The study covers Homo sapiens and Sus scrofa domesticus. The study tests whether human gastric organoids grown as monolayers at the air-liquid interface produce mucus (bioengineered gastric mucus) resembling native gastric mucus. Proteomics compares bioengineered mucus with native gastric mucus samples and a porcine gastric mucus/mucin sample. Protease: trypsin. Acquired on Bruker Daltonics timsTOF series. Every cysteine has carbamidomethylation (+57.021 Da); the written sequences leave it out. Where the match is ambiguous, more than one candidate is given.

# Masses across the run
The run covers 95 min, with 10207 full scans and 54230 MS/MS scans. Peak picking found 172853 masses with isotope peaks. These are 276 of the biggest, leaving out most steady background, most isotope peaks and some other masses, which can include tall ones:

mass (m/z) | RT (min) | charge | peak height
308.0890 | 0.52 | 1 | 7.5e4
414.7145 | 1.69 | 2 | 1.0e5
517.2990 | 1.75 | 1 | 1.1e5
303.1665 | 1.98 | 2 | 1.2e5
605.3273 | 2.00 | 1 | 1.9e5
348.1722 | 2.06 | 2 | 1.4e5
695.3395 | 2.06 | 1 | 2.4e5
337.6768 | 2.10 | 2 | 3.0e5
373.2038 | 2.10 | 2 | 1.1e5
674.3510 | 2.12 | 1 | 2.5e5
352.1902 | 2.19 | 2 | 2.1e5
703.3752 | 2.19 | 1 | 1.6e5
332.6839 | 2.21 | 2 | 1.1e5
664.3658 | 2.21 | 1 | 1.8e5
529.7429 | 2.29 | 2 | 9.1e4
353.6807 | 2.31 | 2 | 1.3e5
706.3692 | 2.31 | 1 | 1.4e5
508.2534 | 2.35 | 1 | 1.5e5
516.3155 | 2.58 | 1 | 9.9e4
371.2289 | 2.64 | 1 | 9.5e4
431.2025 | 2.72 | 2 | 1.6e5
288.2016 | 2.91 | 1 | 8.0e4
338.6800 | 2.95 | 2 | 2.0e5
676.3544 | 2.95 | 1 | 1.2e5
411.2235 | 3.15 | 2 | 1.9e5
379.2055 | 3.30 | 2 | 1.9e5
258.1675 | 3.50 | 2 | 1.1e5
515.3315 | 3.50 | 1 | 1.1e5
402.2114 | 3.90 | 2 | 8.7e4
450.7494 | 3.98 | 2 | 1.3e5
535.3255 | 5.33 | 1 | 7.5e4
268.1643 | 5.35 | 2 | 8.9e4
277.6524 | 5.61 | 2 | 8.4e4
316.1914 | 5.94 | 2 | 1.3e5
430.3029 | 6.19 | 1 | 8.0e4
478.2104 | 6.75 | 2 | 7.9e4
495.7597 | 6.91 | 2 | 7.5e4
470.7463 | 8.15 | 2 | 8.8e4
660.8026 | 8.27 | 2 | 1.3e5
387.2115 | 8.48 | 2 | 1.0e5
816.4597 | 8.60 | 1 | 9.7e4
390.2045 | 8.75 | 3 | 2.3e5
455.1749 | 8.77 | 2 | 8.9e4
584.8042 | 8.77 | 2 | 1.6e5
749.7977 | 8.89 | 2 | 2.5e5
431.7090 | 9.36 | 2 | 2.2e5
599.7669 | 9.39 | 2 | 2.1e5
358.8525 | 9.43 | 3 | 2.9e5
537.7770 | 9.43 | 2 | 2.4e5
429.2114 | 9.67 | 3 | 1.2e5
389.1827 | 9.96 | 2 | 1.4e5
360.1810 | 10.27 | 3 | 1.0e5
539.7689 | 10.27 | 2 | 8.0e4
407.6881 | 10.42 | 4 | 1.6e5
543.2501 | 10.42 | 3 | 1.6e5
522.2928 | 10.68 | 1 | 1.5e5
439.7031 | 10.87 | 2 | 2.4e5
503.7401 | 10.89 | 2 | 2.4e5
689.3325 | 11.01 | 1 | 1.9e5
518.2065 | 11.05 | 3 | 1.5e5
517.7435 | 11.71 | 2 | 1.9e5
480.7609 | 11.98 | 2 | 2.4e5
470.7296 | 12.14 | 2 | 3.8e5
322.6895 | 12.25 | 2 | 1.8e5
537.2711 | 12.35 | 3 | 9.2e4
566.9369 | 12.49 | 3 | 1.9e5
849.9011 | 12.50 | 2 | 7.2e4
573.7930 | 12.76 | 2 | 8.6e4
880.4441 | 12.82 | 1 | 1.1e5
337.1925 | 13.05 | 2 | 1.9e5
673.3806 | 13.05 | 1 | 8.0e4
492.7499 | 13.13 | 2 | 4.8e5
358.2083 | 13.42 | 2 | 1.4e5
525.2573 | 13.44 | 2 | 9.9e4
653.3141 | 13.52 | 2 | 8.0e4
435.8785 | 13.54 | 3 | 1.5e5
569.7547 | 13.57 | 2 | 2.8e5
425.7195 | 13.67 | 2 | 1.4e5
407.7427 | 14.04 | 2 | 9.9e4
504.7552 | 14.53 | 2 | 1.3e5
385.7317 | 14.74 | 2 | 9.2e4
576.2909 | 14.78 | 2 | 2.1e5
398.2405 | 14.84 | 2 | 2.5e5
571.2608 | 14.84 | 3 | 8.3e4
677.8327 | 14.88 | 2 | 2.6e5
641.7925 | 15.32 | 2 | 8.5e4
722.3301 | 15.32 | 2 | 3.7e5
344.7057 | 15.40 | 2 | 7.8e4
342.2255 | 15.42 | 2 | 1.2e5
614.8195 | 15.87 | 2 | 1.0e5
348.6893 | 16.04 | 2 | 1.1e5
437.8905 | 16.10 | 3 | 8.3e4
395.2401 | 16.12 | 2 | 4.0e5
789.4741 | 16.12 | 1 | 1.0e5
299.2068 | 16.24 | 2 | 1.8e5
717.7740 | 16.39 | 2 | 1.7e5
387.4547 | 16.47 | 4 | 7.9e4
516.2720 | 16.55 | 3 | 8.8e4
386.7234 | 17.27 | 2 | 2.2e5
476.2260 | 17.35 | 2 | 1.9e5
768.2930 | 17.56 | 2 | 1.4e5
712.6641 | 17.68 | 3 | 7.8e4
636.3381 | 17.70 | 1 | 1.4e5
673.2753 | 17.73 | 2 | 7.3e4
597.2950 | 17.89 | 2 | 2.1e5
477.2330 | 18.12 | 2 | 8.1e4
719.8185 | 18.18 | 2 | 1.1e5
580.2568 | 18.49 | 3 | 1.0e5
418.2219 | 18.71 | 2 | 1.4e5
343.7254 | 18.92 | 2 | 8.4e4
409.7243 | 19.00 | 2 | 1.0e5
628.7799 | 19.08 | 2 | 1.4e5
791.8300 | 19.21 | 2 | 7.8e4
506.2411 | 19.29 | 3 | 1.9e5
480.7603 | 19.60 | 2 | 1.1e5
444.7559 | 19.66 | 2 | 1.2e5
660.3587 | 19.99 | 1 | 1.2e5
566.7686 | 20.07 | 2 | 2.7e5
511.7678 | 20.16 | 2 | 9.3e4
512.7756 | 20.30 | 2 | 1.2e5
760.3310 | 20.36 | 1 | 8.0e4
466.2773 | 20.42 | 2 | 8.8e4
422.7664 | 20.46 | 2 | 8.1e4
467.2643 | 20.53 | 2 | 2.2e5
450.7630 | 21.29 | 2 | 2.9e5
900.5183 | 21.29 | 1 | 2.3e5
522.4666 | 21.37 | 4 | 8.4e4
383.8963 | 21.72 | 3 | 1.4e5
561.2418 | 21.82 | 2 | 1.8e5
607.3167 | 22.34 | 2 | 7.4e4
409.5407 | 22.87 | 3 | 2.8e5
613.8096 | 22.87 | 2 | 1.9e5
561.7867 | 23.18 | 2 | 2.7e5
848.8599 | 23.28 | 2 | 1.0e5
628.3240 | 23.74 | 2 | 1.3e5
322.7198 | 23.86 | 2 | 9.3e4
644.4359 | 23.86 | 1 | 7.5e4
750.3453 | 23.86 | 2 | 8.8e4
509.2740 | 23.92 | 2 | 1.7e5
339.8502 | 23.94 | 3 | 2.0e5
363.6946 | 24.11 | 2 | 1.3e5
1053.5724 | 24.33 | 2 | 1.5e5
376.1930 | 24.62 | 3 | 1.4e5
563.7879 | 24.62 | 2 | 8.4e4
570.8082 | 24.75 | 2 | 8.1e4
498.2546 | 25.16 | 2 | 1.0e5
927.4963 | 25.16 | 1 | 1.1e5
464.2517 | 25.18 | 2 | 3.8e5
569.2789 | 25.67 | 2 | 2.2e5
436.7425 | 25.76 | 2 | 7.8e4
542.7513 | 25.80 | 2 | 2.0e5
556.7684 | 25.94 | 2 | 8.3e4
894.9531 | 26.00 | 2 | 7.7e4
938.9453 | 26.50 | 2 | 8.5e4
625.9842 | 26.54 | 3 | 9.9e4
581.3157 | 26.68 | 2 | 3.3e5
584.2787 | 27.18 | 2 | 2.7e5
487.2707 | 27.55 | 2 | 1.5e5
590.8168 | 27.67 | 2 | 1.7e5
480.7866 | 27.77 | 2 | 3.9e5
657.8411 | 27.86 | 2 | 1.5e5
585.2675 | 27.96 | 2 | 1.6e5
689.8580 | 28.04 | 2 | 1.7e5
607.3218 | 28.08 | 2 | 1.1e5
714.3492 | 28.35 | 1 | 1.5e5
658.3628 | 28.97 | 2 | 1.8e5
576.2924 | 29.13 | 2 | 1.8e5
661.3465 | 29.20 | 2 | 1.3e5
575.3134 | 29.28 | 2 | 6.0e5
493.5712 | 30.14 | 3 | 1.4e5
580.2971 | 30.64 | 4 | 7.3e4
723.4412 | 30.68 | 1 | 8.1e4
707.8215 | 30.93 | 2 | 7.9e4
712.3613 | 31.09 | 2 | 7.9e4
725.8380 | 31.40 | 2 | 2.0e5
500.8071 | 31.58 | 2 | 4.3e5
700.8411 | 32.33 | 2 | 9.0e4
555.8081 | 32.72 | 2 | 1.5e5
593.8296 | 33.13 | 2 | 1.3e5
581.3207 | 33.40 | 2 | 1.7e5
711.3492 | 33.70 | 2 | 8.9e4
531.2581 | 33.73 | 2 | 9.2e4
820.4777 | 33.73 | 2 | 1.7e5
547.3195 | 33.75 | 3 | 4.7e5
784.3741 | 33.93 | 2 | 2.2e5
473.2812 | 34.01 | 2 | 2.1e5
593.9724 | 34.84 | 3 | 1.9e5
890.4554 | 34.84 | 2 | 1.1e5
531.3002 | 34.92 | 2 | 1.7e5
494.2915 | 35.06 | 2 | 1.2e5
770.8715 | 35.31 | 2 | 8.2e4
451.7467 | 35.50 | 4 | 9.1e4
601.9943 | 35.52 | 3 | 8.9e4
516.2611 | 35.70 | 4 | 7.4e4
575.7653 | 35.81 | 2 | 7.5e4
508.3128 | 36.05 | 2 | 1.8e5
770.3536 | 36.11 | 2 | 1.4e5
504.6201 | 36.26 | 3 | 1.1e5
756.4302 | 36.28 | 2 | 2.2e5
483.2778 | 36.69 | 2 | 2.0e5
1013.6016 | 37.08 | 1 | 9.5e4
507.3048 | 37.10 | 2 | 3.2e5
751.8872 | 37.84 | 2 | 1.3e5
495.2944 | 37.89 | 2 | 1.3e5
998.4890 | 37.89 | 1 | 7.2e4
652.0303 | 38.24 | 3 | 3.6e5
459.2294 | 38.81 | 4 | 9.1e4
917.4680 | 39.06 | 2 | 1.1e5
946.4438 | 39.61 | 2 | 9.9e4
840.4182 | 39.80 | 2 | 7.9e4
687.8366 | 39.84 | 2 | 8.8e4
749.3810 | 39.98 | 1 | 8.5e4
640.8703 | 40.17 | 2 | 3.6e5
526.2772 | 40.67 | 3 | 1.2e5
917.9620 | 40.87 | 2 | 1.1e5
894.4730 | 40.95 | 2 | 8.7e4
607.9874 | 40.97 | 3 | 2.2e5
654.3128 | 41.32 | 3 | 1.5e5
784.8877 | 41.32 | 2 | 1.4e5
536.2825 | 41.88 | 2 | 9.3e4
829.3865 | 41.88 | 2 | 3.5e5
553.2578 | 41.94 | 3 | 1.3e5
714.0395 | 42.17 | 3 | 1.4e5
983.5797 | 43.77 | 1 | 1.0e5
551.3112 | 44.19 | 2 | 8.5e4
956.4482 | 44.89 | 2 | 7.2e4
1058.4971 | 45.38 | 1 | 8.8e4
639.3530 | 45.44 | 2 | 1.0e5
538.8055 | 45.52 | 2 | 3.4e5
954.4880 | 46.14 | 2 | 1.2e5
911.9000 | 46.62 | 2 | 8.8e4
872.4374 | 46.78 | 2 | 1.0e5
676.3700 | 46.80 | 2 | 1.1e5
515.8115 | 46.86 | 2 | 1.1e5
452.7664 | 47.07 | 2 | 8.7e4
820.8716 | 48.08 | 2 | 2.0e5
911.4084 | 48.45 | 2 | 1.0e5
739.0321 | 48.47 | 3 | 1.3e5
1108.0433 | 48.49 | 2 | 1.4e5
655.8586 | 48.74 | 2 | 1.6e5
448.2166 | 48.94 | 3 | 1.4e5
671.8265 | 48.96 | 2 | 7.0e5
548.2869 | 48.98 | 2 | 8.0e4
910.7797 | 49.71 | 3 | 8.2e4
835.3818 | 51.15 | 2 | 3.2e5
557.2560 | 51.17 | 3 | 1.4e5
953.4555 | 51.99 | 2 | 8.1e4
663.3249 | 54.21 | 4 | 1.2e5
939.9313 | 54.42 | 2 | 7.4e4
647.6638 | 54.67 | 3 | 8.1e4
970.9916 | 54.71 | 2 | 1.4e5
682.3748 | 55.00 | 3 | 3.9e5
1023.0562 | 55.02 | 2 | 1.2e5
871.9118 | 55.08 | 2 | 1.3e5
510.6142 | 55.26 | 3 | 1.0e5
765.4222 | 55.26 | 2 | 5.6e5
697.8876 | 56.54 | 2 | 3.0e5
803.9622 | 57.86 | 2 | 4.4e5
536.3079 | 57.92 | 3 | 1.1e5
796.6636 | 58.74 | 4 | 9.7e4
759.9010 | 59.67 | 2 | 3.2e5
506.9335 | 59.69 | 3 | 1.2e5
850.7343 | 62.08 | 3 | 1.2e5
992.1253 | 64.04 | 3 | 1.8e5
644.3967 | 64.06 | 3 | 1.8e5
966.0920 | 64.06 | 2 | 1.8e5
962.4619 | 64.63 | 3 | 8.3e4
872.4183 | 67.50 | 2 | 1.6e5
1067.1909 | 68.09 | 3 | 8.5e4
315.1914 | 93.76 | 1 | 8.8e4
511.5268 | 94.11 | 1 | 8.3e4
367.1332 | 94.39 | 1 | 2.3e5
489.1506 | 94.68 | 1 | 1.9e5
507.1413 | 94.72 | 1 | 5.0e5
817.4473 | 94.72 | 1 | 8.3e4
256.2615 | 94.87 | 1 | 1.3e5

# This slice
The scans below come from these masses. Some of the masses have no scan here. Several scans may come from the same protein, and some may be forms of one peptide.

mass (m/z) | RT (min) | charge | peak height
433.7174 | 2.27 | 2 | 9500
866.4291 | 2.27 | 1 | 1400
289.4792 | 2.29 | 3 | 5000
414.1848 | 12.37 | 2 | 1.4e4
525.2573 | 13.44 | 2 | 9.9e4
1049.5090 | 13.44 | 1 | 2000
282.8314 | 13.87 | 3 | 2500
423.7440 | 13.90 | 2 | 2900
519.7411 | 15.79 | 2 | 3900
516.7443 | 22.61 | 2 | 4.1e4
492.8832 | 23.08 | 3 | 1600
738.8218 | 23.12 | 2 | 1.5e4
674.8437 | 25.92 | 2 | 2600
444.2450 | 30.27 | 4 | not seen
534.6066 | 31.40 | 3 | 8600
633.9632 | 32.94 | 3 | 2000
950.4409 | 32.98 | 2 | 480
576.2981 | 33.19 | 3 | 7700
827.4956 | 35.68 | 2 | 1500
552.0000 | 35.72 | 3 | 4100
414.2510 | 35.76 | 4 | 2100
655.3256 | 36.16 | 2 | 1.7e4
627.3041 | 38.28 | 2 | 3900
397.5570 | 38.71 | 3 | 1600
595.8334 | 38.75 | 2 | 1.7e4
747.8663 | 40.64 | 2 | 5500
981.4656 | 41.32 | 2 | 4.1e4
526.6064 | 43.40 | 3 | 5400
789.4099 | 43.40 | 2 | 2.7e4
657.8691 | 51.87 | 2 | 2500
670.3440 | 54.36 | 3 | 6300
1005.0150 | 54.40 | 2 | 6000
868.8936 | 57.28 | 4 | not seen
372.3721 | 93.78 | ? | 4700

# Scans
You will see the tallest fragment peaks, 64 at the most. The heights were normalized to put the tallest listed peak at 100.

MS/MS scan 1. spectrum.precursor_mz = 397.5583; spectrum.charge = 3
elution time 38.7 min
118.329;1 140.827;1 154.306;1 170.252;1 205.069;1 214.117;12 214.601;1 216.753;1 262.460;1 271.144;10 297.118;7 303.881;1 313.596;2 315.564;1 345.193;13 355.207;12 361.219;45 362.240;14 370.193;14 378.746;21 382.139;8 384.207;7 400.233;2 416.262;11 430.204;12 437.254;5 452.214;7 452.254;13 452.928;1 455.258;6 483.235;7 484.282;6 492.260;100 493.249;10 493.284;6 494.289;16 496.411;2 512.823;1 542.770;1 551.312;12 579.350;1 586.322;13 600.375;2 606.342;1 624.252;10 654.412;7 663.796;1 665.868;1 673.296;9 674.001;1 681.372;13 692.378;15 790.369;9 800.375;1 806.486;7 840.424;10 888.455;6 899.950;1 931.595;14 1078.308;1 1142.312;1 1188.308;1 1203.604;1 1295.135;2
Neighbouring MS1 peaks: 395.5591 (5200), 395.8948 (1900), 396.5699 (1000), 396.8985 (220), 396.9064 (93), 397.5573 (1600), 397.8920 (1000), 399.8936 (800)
Peak assignments:
- y3 +SVR, 361.219
- y4 +M, 492.260
- y6 +SI, 692.378
- b6, 586.322
Shortlist:
#1 VVNVSSIMSVR, probability 90%

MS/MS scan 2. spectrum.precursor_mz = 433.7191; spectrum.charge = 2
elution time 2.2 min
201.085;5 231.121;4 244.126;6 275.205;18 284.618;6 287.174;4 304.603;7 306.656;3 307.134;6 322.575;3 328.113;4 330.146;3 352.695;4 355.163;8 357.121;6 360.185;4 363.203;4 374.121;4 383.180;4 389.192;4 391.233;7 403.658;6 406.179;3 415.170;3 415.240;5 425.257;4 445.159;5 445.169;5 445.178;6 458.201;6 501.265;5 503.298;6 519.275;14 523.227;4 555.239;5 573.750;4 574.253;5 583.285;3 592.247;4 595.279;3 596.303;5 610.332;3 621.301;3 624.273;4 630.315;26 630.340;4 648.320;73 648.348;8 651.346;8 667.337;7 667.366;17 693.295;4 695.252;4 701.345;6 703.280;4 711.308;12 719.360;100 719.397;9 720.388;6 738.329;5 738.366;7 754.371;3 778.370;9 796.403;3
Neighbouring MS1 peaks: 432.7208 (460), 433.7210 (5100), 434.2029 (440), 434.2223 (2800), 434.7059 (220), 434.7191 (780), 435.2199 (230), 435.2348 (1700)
Peak assignments:
- y2 +KK, 275.205
- y4 +ED, 519.275
- y5 +E, 648.320
- y6 +A, 719.360
- y6^2, 360.185
- y4-H2O, 501.265
- y5-H2O, 630.315
- y6-H2O, 701.345
- b3-H2O, 330.146
- b6-NH3, 703.280
- internal AE, 201.085
- internal EED, 374.121
- internal AEED, 445.159
Shortlist:
#1 FAEEDKK, probability 90%

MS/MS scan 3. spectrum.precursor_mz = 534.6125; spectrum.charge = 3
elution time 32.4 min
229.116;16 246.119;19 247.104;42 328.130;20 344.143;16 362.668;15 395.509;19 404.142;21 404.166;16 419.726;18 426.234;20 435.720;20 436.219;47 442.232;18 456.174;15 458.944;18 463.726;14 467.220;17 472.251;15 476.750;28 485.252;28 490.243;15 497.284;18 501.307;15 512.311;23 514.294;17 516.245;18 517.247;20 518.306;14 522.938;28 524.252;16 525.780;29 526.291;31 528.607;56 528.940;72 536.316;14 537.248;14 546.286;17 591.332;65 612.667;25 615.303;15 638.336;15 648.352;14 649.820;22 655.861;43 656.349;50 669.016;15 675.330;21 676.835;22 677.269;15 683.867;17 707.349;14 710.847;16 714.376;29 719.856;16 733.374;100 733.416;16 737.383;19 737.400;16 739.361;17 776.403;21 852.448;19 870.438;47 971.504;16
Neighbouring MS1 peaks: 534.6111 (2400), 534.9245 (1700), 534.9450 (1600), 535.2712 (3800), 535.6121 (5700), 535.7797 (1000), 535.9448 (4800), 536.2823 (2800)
Peak assignments:
- y7, 733.374
- y8 +H, 870.438
- y8^2, 435.720
- y9^2 +V, 485.252
- y11^2 +LV, 591.332
- y13^2 +YE, 737.383
- y10-H2O^2, 525.780
- b3-NH3, 404.142
- b4-H2O, 516.245
- b6-H2O, 714.376
- b8-H2O^2, 476.750
- parent-H2O^3, 528.607
- parent-NH3^3, 528.940
- internal DID, 344.143
Shortlist:
#1 QYELVVHTDIDAAK, probability 90%

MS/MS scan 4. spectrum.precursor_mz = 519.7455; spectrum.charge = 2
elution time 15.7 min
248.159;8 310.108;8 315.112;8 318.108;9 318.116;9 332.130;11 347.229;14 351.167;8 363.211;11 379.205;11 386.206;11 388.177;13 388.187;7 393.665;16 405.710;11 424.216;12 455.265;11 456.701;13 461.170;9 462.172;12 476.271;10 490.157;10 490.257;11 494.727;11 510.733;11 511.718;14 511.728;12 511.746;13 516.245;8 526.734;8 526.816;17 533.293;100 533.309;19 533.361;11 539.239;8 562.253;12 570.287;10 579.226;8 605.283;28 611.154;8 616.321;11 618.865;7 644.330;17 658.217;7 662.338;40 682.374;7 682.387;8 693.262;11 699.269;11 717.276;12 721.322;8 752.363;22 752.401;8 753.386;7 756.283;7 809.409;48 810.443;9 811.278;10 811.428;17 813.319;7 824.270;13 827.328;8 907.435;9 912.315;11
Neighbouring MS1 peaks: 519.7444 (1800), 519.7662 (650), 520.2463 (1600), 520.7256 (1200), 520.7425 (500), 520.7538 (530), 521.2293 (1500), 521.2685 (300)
Peak assignments:
- y2 +TK, 248.159
- y3 +V, 347.229
- y4 +E, 476.271
- y5 +G, 533.293
- y6 +E, 662.338
- y7 +F, 809.409
- y6-H2O, 644.330
- parent-H2O^2, 510.733
Shortlist:
#1 NDFEGEVTK, probability 99%

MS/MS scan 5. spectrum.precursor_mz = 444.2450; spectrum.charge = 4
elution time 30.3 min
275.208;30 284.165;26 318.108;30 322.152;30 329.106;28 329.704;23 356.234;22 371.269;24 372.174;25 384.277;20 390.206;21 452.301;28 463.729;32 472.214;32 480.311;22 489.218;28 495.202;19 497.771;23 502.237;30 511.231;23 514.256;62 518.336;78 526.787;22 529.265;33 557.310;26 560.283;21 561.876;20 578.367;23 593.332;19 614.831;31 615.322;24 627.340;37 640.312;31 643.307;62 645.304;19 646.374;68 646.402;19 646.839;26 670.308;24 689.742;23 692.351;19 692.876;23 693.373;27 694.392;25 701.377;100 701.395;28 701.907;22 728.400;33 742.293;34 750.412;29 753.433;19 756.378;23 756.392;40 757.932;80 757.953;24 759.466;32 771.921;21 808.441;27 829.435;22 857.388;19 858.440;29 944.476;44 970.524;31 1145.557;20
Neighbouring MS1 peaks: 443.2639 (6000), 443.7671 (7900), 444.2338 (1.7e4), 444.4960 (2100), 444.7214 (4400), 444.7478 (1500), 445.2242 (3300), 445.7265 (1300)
Peak assignments:
- y2 +KK, 275.208
- y5 +EEI, 646.374
- y6 +L, 759.466
- y11^2, 701.377
- y12^2 +L, 757.932
- y13^2 +T, 808.441
- y3-NH3, 371.269
- y11-NH3^2, 692.876
- y11-NH3^2 13C, 693.373
Shortlist:
#1 ASTLLRDEELEEIKK, probability 90%

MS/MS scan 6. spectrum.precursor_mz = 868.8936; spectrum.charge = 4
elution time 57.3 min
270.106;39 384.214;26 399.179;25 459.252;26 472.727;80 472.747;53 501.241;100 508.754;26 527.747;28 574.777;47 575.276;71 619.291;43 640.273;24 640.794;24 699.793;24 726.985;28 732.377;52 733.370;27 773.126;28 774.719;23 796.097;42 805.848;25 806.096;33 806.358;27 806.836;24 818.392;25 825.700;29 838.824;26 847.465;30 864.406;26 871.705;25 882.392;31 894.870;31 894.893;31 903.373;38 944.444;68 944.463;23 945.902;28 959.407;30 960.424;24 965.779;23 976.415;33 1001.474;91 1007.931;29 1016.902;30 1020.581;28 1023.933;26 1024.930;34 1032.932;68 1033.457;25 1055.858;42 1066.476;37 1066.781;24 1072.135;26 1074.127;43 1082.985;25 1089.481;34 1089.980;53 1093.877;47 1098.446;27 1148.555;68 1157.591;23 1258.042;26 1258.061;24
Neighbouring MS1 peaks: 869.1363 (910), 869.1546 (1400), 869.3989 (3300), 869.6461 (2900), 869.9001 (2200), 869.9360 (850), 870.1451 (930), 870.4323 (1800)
Peak assignments:
- y5, 459.252
- y6 +C, 619.291
- y7 +I, 732.377
- y9 +PD, 944.444
- y9^2, 472.727
- y10 +G, 1001.474
- y10^2, 501.241
- y11 +F, 1148.555
- y11^2, 574.777
- b18^2, 1032.932
- b19^2 +I, 1089.481
- b18-H2O^2, 1023.933
- b19^2 13C, 1089.980
Shortlist:
#1 LFPNSLDQTDMHGDSEYNIM[Oxidation]FGPDICGPGTK, probability 80%
#2 LFPNSLDQTDM[Oxidation]HGDSEYNIMFGPDICGPGTK, probability 5%
The fragments leave the site open.

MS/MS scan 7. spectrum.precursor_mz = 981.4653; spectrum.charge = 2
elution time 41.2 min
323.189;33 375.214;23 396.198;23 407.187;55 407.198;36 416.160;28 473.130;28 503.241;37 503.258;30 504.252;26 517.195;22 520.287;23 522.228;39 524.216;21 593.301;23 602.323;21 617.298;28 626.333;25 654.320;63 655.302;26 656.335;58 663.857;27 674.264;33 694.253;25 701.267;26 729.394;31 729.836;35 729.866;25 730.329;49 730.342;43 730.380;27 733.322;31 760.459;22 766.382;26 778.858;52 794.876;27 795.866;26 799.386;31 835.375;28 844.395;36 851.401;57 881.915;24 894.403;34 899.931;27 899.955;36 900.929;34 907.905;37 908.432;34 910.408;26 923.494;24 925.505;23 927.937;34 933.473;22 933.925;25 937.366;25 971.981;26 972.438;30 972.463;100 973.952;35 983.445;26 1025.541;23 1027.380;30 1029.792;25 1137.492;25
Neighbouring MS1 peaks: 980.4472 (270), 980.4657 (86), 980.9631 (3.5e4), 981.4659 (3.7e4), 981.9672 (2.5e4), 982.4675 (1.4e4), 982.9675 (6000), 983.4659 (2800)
Peak assignments: nothing assigned
Shortlist: not identified

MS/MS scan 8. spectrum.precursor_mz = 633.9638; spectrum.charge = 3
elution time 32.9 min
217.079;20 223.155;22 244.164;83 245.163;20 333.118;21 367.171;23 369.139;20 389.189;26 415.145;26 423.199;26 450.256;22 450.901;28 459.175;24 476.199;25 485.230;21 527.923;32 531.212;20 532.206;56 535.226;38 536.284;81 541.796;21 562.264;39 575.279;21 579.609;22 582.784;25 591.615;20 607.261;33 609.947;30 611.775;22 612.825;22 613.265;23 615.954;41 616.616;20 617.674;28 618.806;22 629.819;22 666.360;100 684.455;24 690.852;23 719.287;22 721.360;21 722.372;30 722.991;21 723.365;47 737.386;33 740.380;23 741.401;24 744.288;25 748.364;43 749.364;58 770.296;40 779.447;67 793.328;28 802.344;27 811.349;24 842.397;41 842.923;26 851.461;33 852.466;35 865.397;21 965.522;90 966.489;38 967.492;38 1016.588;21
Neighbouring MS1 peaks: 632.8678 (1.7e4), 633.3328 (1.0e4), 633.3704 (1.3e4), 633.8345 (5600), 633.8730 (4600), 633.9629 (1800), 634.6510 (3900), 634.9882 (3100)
Peak assignments:
- y2 +PK, 244.164
- y6, 666.360
- y7 +I, 779.447
- y8 +W, 965.522
- y12^2, 690.852
- y13^2 +D, 748.364
- y15^2 +ST, 842.397
- b2 +ES, 217.079
- internal GLHD, 423.199
Shortlist:
#1 ESSTDDSNVWIGLHDPK, probability 90%

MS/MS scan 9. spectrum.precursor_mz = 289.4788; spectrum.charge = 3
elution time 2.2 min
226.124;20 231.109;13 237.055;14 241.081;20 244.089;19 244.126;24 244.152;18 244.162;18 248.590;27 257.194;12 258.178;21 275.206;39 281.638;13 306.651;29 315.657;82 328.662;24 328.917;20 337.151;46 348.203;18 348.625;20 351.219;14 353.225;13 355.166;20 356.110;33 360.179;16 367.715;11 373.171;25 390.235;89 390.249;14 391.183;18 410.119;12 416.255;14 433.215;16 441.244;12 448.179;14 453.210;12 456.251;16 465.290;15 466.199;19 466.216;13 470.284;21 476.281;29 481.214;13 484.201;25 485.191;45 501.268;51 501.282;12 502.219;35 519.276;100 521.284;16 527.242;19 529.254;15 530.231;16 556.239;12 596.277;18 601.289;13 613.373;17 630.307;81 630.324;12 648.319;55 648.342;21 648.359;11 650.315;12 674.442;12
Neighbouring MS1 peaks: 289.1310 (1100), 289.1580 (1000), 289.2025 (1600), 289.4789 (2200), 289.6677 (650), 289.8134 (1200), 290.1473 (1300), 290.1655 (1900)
Same neutral mass as scan 2, in a different charge state and at about the same time. The peaks in common include scan 2's y2, y4, y5 and y6^2.
Peak assignments:
- y2 +KK, 275.206
- y3 +D, 390.235
- y4 +E, 519.276
- y5 +E, 648.319
- y6^2 +A, 360.179
- y2-NH3, 258.178
- y4-H2O, 501.268
- y5-H2O, 630.307
- y5-H2O^2, 315.657
- internal EDK, 373.171
Shortlist:
#1 FAEEDKK, probability 98%

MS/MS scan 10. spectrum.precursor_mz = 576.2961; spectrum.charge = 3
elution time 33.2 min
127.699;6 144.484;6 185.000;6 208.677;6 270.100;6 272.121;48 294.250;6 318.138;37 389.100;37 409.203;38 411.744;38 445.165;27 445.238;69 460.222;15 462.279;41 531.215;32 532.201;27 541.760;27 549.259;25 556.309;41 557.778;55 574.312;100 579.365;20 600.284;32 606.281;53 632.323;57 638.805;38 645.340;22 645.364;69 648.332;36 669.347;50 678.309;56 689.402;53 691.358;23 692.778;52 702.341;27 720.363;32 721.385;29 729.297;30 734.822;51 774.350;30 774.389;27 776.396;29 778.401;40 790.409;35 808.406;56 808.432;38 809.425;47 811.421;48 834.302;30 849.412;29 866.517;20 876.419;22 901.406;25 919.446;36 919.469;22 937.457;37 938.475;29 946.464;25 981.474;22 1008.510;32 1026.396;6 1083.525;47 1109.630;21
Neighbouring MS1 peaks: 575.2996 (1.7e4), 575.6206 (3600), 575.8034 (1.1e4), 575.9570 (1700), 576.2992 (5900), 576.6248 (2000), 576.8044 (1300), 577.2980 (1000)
Peak assignments:
- y5, 574.312
- y6 +A, 645.364
- y7 +Y, 808.432
- y8 +E, 937.457
- y9 +A, 1008.510
- b5, 648.332
- b7 +AA, 790.409
- b8 +E, 919.446
- b8^2, 460.222
- b9^2 +Y, 541.760
- y5-H2O, 556.309
- y13-NH3^2, 734.822
- b6-NH3, 702.341
- internal AAE, 272.121
Shortlist:
#1 LKENYAAEYANALEK, probability 90%

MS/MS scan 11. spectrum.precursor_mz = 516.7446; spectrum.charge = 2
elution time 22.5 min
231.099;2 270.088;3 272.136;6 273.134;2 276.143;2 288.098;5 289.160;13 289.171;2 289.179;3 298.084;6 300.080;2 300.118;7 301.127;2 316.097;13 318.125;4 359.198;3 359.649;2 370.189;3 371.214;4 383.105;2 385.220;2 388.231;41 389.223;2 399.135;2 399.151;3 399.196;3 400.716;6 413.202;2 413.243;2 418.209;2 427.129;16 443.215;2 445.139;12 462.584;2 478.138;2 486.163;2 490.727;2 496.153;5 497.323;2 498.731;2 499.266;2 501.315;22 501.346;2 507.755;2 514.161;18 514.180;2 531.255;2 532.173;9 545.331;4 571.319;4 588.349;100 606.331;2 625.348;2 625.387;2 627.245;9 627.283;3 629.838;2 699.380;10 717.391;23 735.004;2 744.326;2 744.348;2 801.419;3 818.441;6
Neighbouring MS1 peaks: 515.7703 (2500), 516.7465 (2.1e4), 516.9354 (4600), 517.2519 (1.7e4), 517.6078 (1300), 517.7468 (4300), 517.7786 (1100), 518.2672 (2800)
Peak assignments:
- y3 +GGR, 289.160
- y4 +V, 388.231
- y5 +L, 501.315
- y6 +S, 588.349
- y7 +E, 717.391
- y7^2, 359.198
- b3 +M[Oxidation]GQ[Ammonia-loss], 316.097
- b4 +E, 445.139
- b5 +S, 532.173
- b7 +LV, 744.326
- y3-NH3, 272.136
- y6-NH3, 571.319
- y7-H2O, 699.380
- b3-H2O, 298.084
- b4-H2O, 427.129
- b5-H2O, 514.161
- b6-H2O, 627.245
- a3, 288.098
Shortlist:
#1 M[Oxidation]GQ[Ammonia-loss]ESLVGGR, probability 35%
#2 anything else, probability 65%

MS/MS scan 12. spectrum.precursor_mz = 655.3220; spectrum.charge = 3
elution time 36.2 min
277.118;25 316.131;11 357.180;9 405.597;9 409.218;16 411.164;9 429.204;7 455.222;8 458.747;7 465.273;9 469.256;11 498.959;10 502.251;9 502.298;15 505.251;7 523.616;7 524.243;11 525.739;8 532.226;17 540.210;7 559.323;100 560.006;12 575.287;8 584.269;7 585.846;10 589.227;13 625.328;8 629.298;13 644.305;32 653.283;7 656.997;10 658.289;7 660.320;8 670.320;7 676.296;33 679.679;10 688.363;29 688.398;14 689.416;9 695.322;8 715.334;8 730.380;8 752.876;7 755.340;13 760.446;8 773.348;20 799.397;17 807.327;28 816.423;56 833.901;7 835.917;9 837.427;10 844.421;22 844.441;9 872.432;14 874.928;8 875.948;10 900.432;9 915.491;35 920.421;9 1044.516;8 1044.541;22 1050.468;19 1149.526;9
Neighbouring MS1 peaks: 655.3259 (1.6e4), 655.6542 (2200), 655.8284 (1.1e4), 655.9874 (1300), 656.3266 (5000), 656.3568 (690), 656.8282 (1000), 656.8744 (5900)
Peak assignments:
- y4, 502.298
- y5 +G, 559.323
- y6 +E, 688.363
- y7 +Q, 816.423
- y8 +V, 915.491
- y9 +E, 1044.541
- y15^2, 844.421
- b2 +FE, 277.118
- b6, 676.296
- b7 +M, 807.327
- b8 +I, 920.421
- y7-NH3, 799.397
- y15-NH3^2, 835.917
- y16-NH3^2, 900.432
- b6-H2O, 658.289
- internal EVQ, 357.180
- internal PSSQMI, 644.305
Shortlist:
#1 FEPSSQMIEVQEGQNLK, probability 99%

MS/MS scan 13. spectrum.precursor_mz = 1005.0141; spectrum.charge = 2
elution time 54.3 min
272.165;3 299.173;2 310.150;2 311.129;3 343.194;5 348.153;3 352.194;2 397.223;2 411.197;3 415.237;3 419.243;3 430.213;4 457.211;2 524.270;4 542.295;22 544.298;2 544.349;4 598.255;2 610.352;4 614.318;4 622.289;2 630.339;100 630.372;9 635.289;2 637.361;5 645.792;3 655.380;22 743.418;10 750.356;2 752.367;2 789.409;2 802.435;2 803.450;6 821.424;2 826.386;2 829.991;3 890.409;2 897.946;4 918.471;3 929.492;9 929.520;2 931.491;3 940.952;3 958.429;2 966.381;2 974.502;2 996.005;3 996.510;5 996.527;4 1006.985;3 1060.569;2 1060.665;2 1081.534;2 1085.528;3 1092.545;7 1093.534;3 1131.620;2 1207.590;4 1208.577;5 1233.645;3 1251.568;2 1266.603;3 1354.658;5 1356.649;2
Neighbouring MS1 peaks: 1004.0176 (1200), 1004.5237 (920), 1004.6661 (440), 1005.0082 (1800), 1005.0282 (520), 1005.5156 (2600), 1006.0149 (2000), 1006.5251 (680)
Peak assignments:
- y3 +FPR, 419.243
- y5 +PN, 630.339
- y6 +I, 743.418
- y8 +GE, 929.492
- y9 +Y, 1092.545
- y10 +D, 1207.590
- y11 +F, 1354.658
- y15^2, 897.946
- b3 +LTQ, 343.194
- b5 +AQ, 542.295
- b6 +I, 655.380
- b7 +F, 802.435
- b11, 1266.603
- b6-H2O, 637.361
- parent-H2O^2, 996.005
- parent-NH3^2, 996.510
Shortlist:
#1 LTQAQIFDYGEIPNFPR, probability 99%

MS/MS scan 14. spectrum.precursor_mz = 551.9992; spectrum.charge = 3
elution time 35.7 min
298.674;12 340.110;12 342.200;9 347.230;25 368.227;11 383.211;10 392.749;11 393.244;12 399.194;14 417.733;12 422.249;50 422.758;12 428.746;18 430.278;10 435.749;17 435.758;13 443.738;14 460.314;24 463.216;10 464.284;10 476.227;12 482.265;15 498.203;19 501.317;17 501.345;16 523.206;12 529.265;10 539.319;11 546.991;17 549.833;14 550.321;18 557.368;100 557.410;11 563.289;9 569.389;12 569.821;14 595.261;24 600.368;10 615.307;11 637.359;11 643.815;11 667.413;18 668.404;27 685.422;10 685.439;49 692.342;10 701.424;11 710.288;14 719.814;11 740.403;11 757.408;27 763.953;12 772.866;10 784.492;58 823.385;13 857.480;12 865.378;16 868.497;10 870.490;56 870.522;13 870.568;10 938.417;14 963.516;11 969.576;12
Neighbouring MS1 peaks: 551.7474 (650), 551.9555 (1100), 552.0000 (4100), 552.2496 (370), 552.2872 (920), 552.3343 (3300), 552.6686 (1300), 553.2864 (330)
Peak assignments:
- y3 +ISK, 347.230
- y4 +I, 460.314
- y5 +P, 557.368
- y6 +Q, 685.422
- y7 +V, 784.492
- y7^2, 392.749
- b6, 757.408
- b7 +I, 870.490
- b7^2, 435.749
- b8 +V, 969.576
- y6-H2O, 667.413
- y6-NH3, 668.404
- y10-NH3^2, 569.821
- b3-H2O, 368.227
- internal EIV, 342.200
Shortlist:
#1 KKELEEIVQPIISK, probability 90%

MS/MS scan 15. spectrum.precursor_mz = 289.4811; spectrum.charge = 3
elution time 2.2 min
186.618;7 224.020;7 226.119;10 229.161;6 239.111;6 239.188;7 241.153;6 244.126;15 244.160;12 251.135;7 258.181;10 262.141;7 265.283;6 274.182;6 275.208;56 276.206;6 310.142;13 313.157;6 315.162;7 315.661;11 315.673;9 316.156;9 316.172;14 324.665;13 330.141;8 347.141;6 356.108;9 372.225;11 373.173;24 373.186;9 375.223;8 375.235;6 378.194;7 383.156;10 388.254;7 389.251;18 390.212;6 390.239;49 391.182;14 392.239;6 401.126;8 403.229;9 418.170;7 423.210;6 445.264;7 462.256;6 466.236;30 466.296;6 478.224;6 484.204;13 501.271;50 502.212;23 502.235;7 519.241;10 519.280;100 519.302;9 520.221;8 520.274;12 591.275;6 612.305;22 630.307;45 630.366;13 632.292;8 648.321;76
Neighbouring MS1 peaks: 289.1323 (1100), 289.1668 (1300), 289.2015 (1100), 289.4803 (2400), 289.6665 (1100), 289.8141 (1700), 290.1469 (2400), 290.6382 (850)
Same neutral mass as scan 2, at another charge and at about the same time. The peaks in common include that scan's y2, y4 and y5.
Peak assignments:
- y2 +KK, 275.208
- y3 +D, 390.239
- y4 +E, 519.280
- y5 +E, 648.321
- y5^2, 324.665
- y2-NH3, 258.181
- y3-H2O, 372.225
- y3-H2O^2, 186.618
- y4-H2O, 501.271
- y4-H2O^2, 251.135
- y5-H2O, 630.307
- y5-H2O^2, 315.661
- y5-NH3^2, 316.156
- b3-H2O, 330.141
- internal EDK, 373.173
Shortlist:
#1 FAEEDKK, probability 90%

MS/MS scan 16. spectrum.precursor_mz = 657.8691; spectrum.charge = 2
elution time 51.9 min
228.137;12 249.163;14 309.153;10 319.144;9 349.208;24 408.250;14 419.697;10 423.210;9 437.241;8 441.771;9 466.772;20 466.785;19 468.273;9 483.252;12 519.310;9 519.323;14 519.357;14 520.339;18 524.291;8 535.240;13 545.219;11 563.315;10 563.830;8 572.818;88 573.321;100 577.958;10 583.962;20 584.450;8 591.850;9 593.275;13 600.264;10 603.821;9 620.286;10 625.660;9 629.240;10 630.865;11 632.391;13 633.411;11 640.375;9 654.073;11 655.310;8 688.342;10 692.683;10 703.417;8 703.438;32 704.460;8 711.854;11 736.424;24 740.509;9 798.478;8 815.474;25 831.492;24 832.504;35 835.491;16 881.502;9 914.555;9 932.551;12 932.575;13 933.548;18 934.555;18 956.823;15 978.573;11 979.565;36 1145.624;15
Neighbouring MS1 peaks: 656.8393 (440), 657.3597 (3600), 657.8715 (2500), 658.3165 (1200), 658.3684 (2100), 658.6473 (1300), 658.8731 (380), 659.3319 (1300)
Peak assignments:
- y6, 736.424
- y7 +V, 835.491
- y8 +P, 932.551
- y8^2, 466.772
- y9^2 +D, 524.291
- y10^2 +P, 572.818
- y10^2 13C, 573.321
Shortlist:
#1 GLPDPVLYLAEK, probability 90%
Probably mixed in: TSFFQALGITTK [z=2] - y3 349.208, y5 519.310, y7 703.438, y8 831.492

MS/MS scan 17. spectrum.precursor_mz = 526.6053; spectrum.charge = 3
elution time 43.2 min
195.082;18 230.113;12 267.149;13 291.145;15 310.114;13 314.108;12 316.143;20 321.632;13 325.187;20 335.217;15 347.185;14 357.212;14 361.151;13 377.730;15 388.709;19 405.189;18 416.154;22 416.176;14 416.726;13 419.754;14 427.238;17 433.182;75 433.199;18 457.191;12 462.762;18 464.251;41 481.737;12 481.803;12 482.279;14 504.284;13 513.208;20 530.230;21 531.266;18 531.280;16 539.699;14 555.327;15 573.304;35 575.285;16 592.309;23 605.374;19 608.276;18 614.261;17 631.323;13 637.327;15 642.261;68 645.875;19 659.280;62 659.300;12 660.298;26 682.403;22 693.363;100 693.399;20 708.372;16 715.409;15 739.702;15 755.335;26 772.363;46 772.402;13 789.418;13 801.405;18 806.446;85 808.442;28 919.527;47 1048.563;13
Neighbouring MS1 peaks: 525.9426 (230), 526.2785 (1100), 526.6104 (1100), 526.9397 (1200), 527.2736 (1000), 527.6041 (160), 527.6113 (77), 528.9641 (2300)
Peak assignments:
- y4, 464.251
- y5 +Q, 592.309
- y6 +T, 693.363
- y6^2, 347.185
- y7 +L, 806.446
- y8 +L, 919.527
- y9 +E, 1048.563
- b5, 433.182
- b6 +P, 530.230
- b7 +E, 659.280
- b8 +L, 772.363
- y5-NH3, 575.285
- y7-NH3, 789.418
- b5-NH3, 416.154
- b6-NH3, 513.208
- b7-NH3, 642.261
- b8-NH3, 755.335
- a5, 405.189
- internal TQ, 230.113
- internal TQM, 361.151
Shortlist:
#1 FGGGNPELLTQMVSK, probability 99%

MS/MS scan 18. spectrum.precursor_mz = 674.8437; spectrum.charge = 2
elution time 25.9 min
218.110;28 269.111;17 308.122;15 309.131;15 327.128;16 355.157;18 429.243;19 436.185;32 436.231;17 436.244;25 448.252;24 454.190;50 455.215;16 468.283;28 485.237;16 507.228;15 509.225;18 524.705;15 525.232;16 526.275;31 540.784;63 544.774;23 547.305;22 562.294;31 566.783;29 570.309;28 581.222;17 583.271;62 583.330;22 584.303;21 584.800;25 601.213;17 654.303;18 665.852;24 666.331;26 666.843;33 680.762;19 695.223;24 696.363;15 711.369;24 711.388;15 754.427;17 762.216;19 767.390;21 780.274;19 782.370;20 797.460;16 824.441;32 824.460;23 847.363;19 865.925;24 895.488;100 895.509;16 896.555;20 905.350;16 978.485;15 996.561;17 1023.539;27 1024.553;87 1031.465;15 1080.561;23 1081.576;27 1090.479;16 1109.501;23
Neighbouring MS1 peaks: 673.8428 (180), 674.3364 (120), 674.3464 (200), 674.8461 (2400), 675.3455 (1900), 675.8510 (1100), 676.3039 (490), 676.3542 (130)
Peak assignments:
- y2 +SY, 269.111
- y4 +QG, 454.190
- y5 +A, 525.232
- b4, 468.283
- b6 +QD, 711.369
- b7 +I, 824.460
- b8 +A, 895.488
- b8^2, 448.252
- b9 +Q, 1023.539
- b10 +G, 1080.561
- b10^2, 540.784
- b11^2 +S, 584.303
- y3-H2O, 308.122
- y4-H2O, 436.185
- y5-H2O, 507.228
- y10-NH3, 1090.479
- parent-NH3^2, 666.331
- internal PEQDI, 583.271
- b11^2 13C, 584.800
Shortlist:
#1 KLPEQDIAQGSY, probability 99%

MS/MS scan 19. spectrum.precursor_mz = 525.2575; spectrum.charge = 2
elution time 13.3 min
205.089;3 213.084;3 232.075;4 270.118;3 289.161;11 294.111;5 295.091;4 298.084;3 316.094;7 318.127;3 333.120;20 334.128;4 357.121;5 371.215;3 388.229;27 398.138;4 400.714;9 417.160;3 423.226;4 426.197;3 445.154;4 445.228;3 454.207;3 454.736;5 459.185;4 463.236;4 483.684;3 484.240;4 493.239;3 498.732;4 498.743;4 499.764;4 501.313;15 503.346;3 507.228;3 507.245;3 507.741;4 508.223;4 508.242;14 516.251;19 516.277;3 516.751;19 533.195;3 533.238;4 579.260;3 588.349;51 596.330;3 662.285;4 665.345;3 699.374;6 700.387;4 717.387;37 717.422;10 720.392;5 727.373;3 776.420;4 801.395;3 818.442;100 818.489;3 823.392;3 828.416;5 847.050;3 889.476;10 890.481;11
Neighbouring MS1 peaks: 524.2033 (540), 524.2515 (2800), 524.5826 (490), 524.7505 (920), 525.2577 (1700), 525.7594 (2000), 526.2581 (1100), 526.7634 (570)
Peak assignments:
- y3 +GGR, 289.161
- y4 +V, 388.229
- y6 +LS, 588.349
- y7 +E, 717.387
- y8^2 +Q, 423.226
- b3 +M[Oxidation]GQ, 333.120
- b6 +ELS, 662.285
- y7-H2O, 699.374
- y8-NH3, 828.416
- b3-NH3, 316.094
- parent-H2O^2, 516.251
- parent-H2O^2 13C, 516.751
Shortlist:
#1 M[Oxidation]GQELSVGGR, probability 85%
#2 M[Oxidation]GQESLVGGR, probability 15%
The order of two neighbouring residues is in doubt.

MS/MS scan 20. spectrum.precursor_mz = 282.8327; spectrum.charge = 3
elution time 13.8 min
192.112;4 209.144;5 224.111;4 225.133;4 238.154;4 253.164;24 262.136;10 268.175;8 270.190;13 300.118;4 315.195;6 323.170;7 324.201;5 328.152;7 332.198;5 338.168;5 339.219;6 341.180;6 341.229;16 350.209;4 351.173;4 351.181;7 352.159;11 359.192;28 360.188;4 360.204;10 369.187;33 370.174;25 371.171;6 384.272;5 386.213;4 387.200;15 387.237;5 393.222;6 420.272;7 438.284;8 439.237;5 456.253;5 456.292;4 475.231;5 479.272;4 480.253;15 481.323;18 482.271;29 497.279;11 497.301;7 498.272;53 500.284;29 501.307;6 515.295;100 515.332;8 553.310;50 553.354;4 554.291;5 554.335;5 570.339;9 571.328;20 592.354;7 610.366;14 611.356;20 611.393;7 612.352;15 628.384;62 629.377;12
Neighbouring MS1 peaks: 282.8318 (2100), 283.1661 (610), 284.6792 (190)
Peak assignments:
- y2 +DK, 262.136
- y3 +P, 359.192
- y4 +R, 515.295
- y5 +I, 628.384
- y6^2 +A, 350.209
- b3 +FAI, 332.198
- y3-H2O, 341.180
- y4-H2O, 497.279
- y4-NH3, 498.272
- y5-H2O, 610.366
- y5-NH3, 611.356
- internal AIR, 341.229
- internal RPD, 369.187
- internal AIRP, 438.284
- internal IRPD, 482.271
Shortlist:
#1 FAIRPDK, probability 95%

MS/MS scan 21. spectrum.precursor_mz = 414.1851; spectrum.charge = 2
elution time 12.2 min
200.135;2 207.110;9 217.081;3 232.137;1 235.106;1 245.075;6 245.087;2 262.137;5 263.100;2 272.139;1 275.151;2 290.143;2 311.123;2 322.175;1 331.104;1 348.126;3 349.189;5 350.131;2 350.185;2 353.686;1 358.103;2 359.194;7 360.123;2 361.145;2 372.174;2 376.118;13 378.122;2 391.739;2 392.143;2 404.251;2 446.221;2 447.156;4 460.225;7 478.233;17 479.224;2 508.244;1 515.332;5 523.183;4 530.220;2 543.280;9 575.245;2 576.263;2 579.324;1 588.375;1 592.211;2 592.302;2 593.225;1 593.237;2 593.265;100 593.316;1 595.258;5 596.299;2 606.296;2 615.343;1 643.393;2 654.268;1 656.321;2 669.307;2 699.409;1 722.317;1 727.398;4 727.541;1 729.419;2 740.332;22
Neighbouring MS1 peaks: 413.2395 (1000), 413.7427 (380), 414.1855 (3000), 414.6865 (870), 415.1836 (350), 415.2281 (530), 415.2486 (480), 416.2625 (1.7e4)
Peak assignments: nothing assigned
Shortlist: unidentified

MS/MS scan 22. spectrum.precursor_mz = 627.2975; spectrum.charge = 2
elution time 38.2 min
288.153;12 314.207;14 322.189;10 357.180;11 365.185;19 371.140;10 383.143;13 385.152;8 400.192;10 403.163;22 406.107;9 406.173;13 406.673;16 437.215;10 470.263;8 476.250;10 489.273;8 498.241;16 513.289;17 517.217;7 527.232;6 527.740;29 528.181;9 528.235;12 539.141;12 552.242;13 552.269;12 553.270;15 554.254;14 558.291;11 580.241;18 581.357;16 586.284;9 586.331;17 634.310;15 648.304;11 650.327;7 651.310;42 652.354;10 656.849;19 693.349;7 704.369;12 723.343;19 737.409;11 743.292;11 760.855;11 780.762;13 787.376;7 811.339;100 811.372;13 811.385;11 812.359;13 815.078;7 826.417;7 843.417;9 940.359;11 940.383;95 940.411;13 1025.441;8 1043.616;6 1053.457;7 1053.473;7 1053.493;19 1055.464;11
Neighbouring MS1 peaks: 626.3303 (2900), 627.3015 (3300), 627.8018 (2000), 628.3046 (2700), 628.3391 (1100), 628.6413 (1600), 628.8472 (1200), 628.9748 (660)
Peak assignments:
- y2 +FR, 322.189
- y3 +D, 437.215
- y4 +D, 552.242
- y5 +V, 651.310
- y6 +C, 811.339
- y6^2, 406.173
- y7 +E, 940.383
- y8 +I, 1053.473
- y8^2, 527.232
- b3 +SII, 314.207
- internal IEC-H2O, 385.152
- internal IEC, 403.163
Shortlist:
#1 SIIECVDDFR, probability 99%

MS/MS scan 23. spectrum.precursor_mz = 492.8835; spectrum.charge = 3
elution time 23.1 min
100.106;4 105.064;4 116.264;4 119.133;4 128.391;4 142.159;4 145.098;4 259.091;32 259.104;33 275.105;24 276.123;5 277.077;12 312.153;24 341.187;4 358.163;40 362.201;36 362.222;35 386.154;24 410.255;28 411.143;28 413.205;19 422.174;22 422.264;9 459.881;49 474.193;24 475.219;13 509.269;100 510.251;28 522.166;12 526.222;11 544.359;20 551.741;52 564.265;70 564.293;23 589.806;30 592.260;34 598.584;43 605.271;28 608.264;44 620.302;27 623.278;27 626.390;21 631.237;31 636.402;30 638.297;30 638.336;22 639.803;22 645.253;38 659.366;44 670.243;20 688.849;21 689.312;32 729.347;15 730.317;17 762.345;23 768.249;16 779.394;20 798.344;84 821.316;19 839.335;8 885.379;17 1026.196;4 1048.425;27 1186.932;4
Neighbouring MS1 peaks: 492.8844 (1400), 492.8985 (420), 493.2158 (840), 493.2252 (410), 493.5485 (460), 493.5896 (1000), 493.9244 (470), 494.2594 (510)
Peak assignments:
- y4, 362.201
- y5 +F, 509.269
- y7 +CE, 798.344
- y8 +S, 885.379
- y9 +Y, 1048.425
- b5, 592.260
- b7 +SC, 839.335
- y6-H2O, 620.302
- y11-NH3^2, 645.253
- b7-H2O, 821.316
- a5, 564.265
- internal VEE, 358.163
Shortlist:
#1 AVEEYSCEFGSAK, probability 98%

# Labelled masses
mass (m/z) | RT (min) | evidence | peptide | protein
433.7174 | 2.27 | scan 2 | FAEEDKK | HSPA5
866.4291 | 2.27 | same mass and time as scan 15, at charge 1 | FAEEDKK | HSPA5
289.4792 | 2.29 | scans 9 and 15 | FAEEDKK | HSPA5
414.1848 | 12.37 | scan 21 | not assigned | -
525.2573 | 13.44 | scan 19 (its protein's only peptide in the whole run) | M[Oxidation]GQELSVGGR | Globin domain-containing protein (A0A287BS91) (rests on one peptide)
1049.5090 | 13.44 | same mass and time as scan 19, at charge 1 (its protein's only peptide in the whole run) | M[Oxidation]GQELSVGGR | Globin domain-containing protein (A0A287BS91) (rests on one peptide)
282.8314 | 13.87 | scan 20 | FAIRPDK | CYB5R3
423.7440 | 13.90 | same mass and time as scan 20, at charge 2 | FAIRPDK | CYB5R3
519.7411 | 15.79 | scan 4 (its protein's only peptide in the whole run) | NDFEGEVTK | P4HB (rests on one peptide)
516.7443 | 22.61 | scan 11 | M[Oxidation]GQ[Ammonia-loss]ESLVGGR (only a guess) | -
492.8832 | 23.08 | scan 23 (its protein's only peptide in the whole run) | AVEEYSCEFGSAK | SLC25A3 (rests on one peptide)
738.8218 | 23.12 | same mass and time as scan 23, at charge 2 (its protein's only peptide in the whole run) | AVEEYSCEFGSAK | SLC25A3 (rests on one peptide)
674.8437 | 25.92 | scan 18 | KLPEQDIAQGSY | NOMO1 (or a close relative)
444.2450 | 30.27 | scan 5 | ASTLLRDEELEEIKK | CHP1
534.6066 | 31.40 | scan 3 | QYELVVHTDIDAAK | POR
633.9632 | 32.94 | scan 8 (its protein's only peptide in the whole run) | ESSTDDSNVWIGLHDPK | REG1B (rests on one peptide)
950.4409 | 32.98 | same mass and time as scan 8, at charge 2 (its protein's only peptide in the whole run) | ESSTDDSNVWIGLHDPK | REG1B (rests on one peptide)
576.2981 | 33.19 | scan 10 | LKENYAAEYANALEK | DUOXA2
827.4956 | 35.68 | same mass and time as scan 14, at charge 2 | KKELEEIVQPIISK | HSPA5
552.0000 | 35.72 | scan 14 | KKELEEIVQPIISK | HSPA5
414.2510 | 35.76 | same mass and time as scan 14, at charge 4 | KKELEEIVQPIISK | HSPA5
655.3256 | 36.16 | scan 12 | FEPSSQMIEVQEGQNLK | NOMO1 (or a close relative)
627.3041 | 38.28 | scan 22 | SIIECVDDFR | SEC23IP
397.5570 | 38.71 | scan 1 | VVNVSSIMSVR | CBR1
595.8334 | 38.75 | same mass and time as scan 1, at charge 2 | VVNVSSIMSVR | CBR1
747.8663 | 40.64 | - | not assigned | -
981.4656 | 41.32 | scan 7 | not assigned | -
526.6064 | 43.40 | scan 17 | FGGGNPELLTQMVSK | HADHA
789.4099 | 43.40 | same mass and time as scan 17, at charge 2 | FGGGNPELLTQMVSK | HADHA
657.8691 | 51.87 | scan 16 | GLPDPVLYLAEK | DUOXA2 (or a close relative)
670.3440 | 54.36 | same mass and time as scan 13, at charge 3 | LTQAQIFDYGEIPNFPR | PNP
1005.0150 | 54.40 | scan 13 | LTQAQIFDYGEIPNFPR | PNP
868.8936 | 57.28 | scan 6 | LFPNSLDQTDMHGDSEYNIM[Oxidation]FGPDICGPGTK (site uncertain) | CALR
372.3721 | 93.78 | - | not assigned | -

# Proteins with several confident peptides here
- Scans 2, 9, 14 and 15: 2 peptides of Endoplasmic reticulum chaperone BiP (HSPA5, P11021). These scans cover residues 548-554 and 620-633 of its 654 residues.
- Scans 10 and 16: 2 peptides of Dual oxidase maturation factor 2 (DUOXA2, Q1HG44). These scans cover residues 134-160 of its 320 residues. 1 of the peptides could also come from a close relative.
- Scans 12 and 18: 2 peptides of BOS complex subunit NOMO1 (NOMO1, Q15155). These scans cover residues 935-951 and 1150-1161 of its 1222 residues. Each could also come from a close relative.